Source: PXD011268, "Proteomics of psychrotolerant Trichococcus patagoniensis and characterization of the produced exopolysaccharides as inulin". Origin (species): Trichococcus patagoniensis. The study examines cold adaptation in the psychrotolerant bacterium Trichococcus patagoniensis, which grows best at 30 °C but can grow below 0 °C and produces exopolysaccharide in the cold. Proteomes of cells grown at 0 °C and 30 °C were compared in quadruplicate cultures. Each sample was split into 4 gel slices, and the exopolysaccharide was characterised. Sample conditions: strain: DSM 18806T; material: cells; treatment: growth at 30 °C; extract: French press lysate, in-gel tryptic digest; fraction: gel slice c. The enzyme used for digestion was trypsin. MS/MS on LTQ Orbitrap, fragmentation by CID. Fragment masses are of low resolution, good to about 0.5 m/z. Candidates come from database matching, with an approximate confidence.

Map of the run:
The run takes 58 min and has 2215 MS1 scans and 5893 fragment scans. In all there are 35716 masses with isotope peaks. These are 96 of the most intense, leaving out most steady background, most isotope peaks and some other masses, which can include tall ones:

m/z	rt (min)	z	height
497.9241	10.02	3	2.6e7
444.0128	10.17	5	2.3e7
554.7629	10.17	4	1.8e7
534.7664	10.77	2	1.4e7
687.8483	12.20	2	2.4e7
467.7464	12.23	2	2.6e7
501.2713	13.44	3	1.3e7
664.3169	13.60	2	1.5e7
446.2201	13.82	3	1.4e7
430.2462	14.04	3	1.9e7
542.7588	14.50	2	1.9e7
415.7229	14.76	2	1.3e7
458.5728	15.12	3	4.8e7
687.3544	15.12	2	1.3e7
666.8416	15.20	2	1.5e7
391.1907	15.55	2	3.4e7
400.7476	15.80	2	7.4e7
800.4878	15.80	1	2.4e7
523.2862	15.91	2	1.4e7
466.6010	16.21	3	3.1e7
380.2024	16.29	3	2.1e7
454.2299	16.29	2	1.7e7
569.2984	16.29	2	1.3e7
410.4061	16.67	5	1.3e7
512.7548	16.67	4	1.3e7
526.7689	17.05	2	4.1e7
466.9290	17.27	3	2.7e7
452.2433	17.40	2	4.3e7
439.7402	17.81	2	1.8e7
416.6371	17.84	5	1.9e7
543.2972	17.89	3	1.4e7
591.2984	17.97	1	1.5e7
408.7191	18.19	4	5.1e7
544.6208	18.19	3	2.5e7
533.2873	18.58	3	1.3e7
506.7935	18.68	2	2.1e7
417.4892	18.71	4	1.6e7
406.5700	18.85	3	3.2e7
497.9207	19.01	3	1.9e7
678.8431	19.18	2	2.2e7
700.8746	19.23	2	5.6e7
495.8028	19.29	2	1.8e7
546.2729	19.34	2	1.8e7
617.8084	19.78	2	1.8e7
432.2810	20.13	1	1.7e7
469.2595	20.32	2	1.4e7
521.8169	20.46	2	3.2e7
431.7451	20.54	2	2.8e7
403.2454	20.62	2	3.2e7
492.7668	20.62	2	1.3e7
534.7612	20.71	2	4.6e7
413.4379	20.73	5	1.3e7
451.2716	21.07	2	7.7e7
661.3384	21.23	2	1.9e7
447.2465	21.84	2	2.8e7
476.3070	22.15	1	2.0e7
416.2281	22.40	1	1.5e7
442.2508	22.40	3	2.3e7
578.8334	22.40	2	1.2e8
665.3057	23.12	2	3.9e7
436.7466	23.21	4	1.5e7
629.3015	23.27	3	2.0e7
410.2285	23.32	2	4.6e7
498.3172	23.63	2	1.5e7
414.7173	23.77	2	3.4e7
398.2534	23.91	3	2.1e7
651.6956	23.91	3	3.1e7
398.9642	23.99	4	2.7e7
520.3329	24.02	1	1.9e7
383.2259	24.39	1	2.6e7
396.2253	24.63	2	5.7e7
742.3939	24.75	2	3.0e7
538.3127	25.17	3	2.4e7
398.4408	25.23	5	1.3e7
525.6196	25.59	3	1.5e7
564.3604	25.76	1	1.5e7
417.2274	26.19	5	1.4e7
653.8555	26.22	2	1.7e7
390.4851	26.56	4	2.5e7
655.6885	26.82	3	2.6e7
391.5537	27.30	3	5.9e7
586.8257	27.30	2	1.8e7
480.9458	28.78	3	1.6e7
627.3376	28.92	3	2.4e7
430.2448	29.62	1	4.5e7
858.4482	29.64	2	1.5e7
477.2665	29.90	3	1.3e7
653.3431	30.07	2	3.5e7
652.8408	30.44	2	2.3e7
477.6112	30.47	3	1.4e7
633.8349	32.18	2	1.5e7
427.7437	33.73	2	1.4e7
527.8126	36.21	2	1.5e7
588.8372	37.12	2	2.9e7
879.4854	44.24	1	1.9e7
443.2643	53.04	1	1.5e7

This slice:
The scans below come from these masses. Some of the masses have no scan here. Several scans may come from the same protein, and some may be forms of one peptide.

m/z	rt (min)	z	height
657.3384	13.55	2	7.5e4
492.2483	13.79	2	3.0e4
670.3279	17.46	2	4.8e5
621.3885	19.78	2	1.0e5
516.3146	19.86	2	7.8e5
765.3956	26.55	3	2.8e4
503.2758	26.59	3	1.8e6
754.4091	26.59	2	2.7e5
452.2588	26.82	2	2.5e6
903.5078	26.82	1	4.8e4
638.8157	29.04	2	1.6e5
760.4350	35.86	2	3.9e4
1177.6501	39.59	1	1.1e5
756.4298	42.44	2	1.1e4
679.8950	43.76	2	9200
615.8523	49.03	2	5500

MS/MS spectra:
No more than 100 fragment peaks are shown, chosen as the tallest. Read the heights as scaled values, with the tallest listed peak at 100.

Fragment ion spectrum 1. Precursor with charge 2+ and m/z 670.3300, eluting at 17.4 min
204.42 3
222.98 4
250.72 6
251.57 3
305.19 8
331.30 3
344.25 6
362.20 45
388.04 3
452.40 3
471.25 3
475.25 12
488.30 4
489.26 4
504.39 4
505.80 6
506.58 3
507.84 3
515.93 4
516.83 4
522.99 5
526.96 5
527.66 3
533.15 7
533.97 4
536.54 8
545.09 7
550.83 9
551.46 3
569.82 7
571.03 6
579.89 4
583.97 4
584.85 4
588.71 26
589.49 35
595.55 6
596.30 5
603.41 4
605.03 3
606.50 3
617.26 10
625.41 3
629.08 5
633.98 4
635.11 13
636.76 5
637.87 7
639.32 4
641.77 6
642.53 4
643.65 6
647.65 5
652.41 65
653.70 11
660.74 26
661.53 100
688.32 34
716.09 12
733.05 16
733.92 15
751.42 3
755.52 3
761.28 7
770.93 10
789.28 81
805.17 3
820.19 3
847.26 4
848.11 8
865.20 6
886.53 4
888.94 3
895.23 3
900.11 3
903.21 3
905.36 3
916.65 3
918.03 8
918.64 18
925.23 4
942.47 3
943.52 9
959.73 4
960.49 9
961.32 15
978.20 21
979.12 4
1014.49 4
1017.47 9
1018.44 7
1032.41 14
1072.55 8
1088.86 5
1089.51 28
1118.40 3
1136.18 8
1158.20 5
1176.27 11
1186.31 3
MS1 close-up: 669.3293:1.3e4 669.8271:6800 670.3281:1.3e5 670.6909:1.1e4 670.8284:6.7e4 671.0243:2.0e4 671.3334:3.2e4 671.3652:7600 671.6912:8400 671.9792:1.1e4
What each peak is:
661.53 prec-H2O^2
789.28 y(8)
652.41 b(6)
362.20 y(4)
589.49 y(6)
688.32 y(7)
1089.51 y(11)
588.71 y(12)^2
978.20 b(9)
918.64 y(9)
961.32 b(9)-NH3
1032.41 y(10)
635.11 b(6)-NH3
475.25 y(5)
1176.27 y(12) or b(12)-NH3
960.49 b(9)-H2O
1017.47 b(10)-H2O
305.19 y(3)
533.15 b(5)-H2O
865.20 b(8)
979.12 b(9) iso1
1014.49 y(10)-H2O
847.26 b(8)-H2O
222.98 a(2)
1118.40 b(11)-H2O
751.42 b(7)
Sequence: YSGNETVNIGTGK [0.99]
Source protein: GDP-L-fucose synthase (fcl, A0A2T5IQ35)

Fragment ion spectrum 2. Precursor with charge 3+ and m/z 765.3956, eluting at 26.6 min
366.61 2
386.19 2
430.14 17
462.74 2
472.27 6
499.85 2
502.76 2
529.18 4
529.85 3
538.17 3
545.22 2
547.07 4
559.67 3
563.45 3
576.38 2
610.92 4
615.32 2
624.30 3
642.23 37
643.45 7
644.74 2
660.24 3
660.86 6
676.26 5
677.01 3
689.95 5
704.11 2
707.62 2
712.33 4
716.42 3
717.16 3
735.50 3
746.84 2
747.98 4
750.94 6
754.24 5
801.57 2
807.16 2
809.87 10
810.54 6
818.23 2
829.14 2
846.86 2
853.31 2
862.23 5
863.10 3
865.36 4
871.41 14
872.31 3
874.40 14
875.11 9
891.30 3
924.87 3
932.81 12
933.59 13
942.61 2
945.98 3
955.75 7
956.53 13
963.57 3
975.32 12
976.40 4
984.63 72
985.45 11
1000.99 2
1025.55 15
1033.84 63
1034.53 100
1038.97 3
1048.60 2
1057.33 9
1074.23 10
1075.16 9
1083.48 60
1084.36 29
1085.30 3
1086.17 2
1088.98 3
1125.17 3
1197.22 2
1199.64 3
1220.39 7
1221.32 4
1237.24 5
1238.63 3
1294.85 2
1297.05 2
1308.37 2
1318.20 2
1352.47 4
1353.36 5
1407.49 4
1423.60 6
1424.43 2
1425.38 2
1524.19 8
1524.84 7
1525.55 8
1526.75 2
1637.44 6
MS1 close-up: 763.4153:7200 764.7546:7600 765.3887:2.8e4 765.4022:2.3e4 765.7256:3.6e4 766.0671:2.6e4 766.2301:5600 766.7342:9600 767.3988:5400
What each peak is:
984.63 y(18)^2
1033.84 y(19)^2
1083.48 y(20)^2
642.23 y(6)
430.14 y(4)
871.41 y(8)
874.40 y(16)^2
975.32 b(9)
932.81 b(17)^2
809.87 y(15)^2
1074.23 b(10) or y(20)-H2O^2
875.11 b(16)^2
1057.33 y(10)
1220.39 y(11)
1423.60 b(13)
862.23 b(8)
676.26 b(6)
712.33 b(13)^2
1221.32 y(11) iso1
547.07 b(5)
1352.47 b(12)
976.40 b(9) iso1
872.31 y(8) iso1
863.10 b(8) iso1
660.24 y(12)^2
1424.43 b(13) iso1
853.31 y(8)-H2O
545.22 y(5)
Sequence: KVVGYEGEIVYDATKPDGTPR [0.99]
Source protein: GDP-L-fucose synthase (fcl, A0A2T5IQ35)

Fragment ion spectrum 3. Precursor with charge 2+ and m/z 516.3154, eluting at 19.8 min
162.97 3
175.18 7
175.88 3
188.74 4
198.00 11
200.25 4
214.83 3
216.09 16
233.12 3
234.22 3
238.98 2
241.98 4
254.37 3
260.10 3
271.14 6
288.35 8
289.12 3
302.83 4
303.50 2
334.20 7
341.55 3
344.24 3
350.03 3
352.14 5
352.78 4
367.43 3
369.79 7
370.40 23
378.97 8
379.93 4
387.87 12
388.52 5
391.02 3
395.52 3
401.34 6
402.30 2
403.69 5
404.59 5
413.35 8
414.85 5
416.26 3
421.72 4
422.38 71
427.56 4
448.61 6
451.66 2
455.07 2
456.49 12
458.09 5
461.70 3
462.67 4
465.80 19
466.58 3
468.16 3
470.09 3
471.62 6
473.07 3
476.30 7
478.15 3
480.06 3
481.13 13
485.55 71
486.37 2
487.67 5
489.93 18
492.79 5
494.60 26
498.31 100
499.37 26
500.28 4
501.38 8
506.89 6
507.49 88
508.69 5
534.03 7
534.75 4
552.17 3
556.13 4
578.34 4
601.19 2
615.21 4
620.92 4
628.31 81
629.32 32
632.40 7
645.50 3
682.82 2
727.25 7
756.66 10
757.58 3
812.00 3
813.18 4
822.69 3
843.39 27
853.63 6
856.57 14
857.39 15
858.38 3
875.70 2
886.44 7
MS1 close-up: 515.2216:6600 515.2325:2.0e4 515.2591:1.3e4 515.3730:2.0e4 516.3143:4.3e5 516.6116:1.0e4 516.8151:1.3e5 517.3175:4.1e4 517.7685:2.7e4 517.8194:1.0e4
What each peak is:
507.49 prec-H2O^2
628.31 y(5)
422.38 y(7)^2
629.32 y(5) iso1
843.39 y(7)
465.80 y(8)^2
857.39 b(8)
756.66 y(6)
413.35 y(7)-H2O^2
378.97 y(6)^2
175.18 y(1)
401.34 y(3)
757.58 y(6) iso1
858.38 b(8) iso1
Sequence: TSSKLNLIR [0.85]
Source protein: GDP-L-fucose synthase (fcl, A0A2T5IQ35)

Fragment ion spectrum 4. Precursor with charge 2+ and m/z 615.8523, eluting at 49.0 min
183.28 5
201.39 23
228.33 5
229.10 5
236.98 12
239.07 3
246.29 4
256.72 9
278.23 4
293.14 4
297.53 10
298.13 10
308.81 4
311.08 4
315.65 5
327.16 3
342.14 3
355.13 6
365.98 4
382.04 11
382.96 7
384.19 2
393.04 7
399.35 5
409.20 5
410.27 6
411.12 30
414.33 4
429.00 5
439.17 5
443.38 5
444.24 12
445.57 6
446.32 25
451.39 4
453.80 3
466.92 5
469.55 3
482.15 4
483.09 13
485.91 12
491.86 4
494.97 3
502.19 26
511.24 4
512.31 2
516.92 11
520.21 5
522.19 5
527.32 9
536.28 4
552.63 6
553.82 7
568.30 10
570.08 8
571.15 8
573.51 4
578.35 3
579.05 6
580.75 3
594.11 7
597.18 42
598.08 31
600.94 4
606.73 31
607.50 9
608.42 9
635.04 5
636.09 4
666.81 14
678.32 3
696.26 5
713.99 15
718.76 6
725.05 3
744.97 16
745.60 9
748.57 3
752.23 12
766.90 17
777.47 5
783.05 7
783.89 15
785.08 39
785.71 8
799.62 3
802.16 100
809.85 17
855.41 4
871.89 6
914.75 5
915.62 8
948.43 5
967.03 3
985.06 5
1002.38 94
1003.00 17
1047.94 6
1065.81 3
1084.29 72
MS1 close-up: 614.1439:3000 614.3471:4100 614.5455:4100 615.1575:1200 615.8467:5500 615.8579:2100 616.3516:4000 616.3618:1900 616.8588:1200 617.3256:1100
What each peak is:
802.16 y(8)
1002.38 y(10)
1084.29 b(11)
785.08 b(8)
606.73 prec-H2O^2
411.12 b(4)-H2O
744.97 y(7)
713.99 b(7)
485.91 b(5)
516.92 y(5)
600.94 b(6)
Sequence: DLSIGDLASLVK [0.99]
Source protein: GDP-L-fucose synthase (fcl, A0A2T5IQ35)

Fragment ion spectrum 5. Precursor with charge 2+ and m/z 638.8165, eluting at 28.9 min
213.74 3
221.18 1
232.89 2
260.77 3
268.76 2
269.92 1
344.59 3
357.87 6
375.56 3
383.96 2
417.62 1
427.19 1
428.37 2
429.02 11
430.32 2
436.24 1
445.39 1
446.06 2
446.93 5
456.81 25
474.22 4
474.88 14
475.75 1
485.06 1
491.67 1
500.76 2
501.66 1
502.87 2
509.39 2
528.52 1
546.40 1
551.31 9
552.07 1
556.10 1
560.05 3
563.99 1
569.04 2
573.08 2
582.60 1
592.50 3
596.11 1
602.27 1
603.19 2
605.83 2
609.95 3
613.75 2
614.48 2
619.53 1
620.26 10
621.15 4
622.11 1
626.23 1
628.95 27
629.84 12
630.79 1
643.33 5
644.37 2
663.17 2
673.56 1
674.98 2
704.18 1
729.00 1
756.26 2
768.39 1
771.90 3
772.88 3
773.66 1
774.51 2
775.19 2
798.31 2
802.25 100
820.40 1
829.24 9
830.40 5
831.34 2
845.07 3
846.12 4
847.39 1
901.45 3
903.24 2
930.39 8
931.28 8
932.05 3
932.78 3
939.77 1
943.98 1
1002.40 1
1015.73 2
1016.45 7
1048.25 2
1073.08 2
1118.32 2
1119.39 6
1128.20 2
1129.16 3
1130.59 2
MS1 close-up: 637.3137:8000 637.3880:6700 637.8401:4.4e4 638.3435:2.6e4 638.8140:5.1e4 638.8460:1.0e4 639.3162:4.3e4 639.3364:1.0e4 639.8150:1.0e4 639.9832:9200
What each peak is:
802.25 y(8)
474.88 b(4)
1016.45 y(10)
643.33 b(6)
901.45 y(9)
644.37 b(6) iso1
475.75 b(4) iso1
Sequence: EMDVPAGPLYGK [0.90]
Source protein: Ribonuclease Z (rnz, A0A2T5IKC1)

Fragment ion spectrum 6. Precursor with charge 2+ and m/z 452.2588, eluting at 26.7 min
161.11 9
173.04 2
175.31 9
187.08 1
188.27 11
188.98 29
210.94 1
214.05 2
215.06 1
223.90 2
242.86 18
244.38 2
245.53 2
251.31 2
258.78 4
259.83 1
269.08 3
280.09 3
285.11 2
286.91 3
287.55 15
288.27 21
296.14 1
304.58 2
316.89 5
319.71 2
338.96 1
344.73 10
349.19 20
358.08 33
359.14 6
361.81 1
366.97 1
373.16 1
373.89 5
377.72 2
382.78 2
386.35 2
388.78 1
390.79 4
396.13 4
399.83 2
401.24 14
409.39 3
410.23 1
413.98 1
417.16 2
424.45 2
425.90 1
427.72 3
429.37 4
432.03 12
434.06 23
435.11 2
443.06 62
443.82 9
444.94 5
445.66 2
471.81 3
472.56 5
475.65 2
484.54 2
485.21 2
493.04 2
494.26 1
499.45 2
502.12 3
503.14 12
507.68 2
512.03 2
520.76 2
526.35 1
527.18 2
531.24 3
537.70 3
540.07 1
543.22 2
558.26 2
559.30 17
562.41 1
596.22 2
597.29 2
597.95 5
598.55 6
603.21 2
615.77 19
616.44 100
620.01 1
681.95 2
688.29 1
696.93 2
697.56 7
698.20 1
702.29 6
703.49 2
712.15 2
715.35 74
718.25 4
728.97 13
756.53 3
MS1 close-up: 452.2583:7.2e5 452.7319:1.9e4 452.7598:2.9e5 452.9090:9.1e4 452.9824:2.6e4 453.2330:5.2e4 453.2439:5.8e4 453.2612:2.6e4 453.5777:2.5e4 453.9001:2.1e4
What each peak is:
616.44 y(6)
715.35 y(7)
443.06 prec-H2O^2
358.08 y(7)^2
188.98 b(2)
288.27 y(2) or b(3)
349.19 y(7)-H2O^2
559.30 y(5)
401.24 y(3)
503.14 b(6)
432.03 b(5)
161.11 a(2)
485.21 b(6)-H2O
Sequence: GMVGSAILR [0.99]
Source protein: GDP-L-fucose synthase (fcl, A0A2T5IQ35)

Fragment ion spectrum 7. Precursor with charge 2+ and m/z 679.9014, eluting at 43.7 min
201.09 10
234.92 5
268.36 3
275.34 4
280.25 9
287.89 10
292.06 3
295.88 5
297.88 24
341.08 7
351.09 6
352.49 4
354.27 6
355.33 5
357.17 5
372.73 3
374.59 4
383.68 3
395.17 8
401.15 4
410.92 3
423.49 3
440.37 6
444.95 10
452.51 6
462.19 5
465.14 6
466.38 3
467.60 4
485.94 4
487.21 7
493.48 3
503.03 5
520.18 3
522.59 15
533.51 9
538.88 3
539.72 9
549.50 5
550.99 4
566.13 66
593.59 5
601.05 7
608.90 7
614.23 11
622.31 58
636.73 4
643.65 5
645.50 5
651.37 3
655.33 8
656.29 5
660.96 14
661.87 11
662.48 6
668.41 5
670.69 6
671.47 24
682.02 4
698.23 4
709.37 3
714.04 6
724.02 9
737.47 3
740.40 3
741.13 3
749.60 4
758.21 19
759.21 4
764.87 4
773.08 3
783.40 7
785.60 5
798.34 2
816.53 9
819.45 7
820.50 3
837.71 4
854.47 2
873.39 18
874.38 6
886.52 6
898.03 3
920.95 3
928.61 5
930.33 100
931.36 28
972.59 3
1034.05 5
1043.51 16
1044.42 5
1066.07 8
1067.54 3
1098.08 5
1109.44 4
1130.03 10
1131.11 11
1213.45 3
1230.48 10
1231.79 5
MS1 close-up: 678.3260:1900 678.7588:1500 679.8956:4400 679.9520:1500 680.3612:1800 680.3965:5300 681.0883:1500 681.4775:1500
Against scan 4, this peptide measures about 128.10 Da heavier. Shared peaks include that scan's b(6). Shifted by that mass: that scan's y(7) to 873.39 (y(8) here), y(8) to 930.33 (y(9) here).
What each peak is:
930.33 y(9)
566.13 y(11)^2
622.31 y(12)^2
931.36 y(9) iso1
297.88 b(3)-H2O
758.21 y(7)
873.39 y(8)
1043.51 y(10)
522.59 y(10)^2
287.89 a(3)
201.09 a(2)
487.21 y(4)
601.05 b(6)
874.38 y(8) iso1
357.17 y(3)-NH3
1044.42 y(10) iso1
759.21 y(7) iso1
401.15 a(4)
740.40 y(7)-H2O
Sequence: DLSIGDLASLVKK [0.99]
Source protein: GDP-L-fucose synthase (fcl, A0A2T5IQ35)

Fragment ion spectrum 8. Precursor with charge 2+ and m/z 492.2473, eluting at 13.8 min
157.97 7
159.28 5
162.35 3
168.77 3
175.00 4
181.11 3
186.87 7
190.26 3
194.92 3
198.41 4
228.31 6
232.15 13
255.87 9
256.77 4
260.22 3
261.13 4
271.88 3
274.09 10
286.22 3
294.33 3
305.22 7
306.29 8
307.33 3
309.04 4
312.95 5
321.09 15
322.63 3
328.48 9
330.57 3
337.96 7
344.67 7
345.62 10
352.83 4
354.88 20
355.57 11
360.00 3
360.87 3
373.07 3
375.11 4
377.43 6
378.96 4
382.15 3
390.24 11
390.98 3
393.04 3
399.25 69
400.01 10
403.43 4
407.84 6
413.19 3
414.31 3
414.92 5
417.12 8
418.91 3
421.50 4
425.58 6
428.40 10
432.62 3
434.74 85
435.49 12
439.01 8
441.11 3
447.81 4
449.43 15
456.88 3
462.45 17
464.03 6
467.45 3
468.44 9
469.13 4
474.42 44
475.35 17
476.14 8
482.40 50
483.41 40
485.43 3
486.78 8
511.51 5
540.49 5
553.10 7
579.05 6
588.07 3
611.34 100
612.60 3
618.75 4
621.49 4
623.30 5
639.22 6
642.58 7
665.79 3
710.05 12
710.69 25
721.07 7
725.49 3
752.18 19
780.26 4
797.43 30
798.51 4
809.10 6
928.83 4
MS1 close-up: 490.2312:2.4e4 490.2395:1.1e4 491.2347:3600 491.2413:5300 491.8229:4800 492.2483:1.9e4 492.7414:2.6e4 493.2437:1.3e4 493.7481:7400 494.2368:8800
What each peak is:
611.34 y(5)
434.74 y(8)^2
399.25 y(7)^2
482.40 y(4)
797.43 y(7)
752.18 b(7)
232.15 y(2)
390.24 y(7)-H2O^2
274.09 b(3)
639.22 b(6)
175.00 y(1)
798.51 y(7) iso1
Sequence: DASVEHLGR [0.90]
Source protein: Chaperonin GroEL (groEL, A0A2T5I8C0)

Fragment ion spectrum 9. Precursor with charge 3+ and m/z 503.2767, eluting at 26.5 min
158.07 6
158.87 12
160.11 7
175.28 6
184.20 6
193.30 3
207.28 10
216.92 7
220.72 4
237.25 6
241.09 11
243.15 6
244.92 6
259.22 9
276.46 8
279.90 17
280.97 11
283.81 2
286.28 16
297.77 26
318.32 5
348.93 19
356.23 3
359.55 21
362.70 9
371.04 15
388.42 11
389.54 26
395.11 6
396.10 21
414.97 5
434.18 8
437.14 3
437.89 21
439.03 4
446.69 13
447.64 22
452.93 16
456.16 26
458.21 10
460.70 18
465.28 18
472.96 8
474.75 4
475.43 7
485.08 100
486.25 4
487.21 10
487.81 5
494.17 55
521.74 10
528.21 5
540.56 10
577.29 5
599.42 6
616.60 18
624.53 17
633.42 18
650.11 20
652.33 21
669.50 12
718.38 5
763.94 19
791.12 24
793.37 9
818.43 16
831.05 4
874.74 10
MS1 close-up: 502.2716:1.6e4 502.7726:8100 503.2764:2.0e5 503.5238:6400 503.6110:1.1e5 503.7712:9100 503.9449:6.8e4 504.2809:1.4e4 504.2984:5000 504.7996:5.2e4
What each peak is:
359.55 y(6)^2
396.10 b(7)^2
437.89 b(8)-H2O^2
286.28 b(5)^2
446.69 b(8)^2
259.22 y(2)-NH3
175.28 y(1)
158.07 y(1)-NH3
599.42 y(5)-NH3
Sequence: KLEAEGYTNIITR [0.95]
Source protein: GDP-L-fucose synthase (fcl, A0A2T5IQ35)

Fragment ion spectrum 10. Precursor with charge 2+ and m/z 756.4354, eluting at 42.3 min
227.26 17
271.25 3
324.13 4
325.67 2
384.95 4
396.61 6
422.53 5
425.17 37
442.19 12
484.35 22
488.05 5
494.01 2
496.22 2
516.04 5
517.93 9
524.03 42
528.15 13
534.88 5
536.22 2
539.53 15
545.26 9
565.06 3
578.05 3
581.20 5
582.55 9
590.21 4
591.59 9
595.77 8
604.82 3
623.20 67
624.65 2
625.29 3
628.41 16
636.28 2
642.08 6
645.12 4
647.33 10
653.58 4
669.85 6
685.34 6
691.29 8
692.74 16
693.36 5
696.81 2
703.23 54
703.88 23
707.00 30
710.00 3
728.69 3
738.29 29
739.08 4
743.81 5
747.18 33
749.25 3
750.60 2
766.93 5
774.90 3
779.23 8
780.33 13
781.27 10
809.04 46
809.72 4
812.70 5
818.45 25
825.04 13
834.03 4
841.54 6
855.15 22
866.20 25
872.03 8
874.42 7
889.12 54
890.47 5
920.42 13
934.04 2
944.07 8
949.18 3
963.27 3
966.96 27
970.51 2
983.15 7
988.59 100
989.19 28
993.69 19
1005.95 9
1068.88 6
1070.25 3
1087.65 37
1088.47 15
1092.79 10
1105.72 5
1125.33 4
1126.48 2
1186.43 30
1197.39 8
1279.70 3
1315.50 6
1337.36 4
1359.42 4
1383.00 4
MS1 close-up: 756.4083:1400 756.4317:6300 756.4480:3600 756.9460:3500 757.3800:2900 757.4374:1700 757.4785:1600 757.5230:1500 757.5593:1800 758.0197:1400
What each peak is:
988.59 y(9)
623.20 b(6)
889.12 y(8)
703.23 y(7)
809.04 b(7)
524.03 b(5)
425.17 b(4)
1087.65 y(10)
747.18 prec-H2O^2
707.00 y(13)^2
1186.43 y(11)
866.20 b(8)
1088.47 y(10) iso1
528.15 y(5)-NH3
545.26 y(5)
1315.50 y(12)
685.34 y(7)-H2O
488.05 y(4)
1125.33 b(11)
496.22 a(5)
970.51 y(9)-H2O
1126.48 b(11) iso1
Sequence: VPEVVVWGTGTVLR [0.99]
Source protein: GDP-L-fucose synthase (fcl, A0A2T5IQ35)

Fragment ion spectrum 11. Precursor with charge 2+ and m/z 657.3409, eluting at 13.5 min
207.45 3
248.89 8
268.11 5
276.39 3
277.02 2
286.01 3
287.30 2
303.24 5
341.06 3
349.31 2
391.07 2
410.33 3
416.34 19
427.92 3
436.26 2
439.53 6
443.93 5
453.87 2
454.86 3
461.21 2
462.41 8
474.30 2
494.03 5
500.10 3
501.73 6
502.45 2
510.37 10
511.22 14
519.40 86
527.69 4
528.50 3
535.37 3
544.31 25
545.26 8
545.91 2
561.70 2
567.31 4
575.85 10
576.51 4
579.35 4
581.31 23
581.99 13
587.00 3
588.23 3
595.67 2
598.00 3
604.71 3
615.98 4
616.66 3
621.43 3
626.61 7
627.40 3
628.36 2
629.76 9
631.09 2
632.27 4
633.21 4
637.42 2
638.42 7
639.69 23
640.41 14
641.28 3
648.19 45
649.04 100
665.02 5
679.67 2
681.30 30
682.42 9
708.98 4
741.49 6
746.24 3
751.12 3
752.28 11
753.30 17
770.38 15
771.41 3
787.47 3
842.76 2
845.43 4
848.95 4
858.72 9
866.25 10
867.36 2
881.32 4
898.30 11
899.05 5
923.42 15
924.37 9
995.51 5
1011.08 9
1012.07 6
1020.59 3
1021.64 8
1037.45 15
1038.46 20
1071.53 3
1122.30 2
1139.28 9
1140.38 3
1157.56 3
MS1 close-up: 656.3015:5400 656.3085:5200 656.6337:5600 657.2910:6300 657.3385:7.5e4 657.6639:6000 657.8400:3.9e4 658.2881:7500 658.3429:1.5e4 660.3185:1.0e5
What each peak is:
519.40 y(9)^2
648.19 prec-H2O^2
681.30 y(5)
544.31 y(4)
416.34 y(3)
753.30 b(7)-NH3
770.38 b(7)
1037.45 y(9)
923.42 y(8)
898.30 b(8)
752.28 y(6) or b(7)-H2O
575.85 y(10)^2
866.25 y(7)
1139.28 b(10)
682.42 y(5) iso1
924.37 y(8) iso1
462.41 y(8)^2
303.24 y(2)
881.32 b(8)-NH3
771.41 b(7) iso1
1140.38 b(10) iso1
391.07 b(3)
277.02 b(2)
867.36 y(7) iso1
Sequence: YLNGNAHQLQR [0.99]
Source protein: Ribonuclease Z (rnz, A0A2T5IKC1)

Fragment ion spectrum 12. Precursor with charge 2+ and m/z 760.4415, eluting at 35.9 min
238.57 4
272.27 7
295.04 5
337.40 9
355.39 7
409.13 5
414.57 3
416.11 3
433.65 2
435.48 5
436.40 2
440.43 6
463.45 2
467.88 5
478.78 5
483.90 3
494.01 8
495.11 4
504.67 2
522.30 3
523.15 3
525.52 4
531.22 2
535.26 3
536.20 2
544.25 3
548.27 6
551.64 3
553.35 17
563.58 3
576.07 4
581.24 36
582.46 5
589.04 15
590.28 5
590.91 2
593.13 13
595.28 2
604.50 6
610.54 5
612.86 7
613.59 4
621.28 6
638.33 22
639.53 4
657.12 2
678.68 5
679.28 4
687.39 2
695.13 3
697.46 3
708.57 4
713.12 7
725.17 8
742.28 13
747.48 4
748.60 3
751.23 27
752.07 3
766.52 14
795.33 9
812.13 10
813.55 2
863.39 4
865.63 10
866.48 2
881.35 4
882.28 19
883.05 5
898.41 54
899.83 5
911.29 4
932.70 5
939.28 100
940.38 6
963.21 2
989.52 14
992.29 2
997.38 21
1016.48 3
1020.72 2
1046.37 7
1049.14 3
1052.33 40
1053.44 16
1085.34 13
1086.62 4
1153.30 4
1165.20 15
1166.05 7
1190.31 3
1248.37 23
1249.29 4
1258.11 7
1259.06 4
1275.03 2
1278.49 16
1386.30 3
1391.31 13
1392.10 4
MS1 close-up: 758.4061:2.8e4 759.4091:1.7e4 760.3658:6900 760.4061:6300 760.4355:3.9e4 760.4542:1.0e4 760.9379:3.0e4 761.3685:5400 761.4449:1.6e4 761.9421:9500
What each peak is:
939.28 y(8)
1052.33 y(9)
581.24 b(5)
751.23 prec-H2O^2
1248.37 b(11)
638.33 b(6)
882.28 y(7)
553.35 a(5)
1053.44 y(9) iso1
1278.49 y(11)
1165.20 y(10)
1391.31 y(12)
1085.34 b(10)
812.13 b(8)
795.33 y(6) or b(8)-NH3
725.17 b(7)
1166.05 y(10) iso1
940.38 y(8) iso1
621.28 b(6)-NH3
548.27 y(4)
1249.29 b(11) iso1
639.53 b(6) iso1
Sequence: KLLLLGSSC[Carbamidomethyl]IYPR [0.99]
Source protein: GDP-L-fucose synthase (fcl, A0A2T5IQ35)

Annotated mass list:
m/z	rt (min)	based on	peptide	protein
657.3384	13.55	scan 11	YLNGNAHQLQR	rnz
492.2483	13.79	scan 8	DASVEHLGR	groEL
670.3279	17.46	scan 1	YSGNETVNIGTGK	fcl
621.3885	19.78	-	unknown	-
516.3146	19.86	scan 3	TSSKLNLIR	fcl
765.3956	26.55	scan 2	KVVGYEGEIVYDATKPDGTPR	fcl
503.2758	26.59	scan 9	KLEAEGYTNIITR	fcl
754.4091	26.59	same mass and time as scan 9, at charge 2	KLEAEGYTNIITR	fcl
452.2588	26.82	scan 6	GMVGSAILR	fcl
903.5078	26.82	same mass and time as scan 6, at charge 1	GMVGSAILR	fcl
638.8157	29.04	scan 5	EMDVPAGPLYGK	rnz
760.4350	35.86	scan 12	KLLLLGSSC[Carbamidomethyl]IYPR	fcl
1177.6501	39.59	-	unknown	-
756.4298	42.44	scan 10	VPEVVVWGTGTVLR	fcl
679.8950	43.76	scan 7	DLSIGDLASLVKK	fcl
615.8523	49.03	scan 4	DLSIGDLASLVK	fcl

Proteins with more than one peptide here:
- Scans 1, 2, 3, 4, 6, 7, 9, 10 and 12: 9 peptides of GDP-L-fucose synthase (fcl, A0A2T5IQ35). These scans cover residues 14-44, 102-114, 197-210 and 229-274 of its 313 residues.
- Scans 5 and 11: 2 peptides of Ribonuclease Z (rnz, A0A2T5IKC1). These scans cover residues 166-177 and 275-285 of its 309 residues.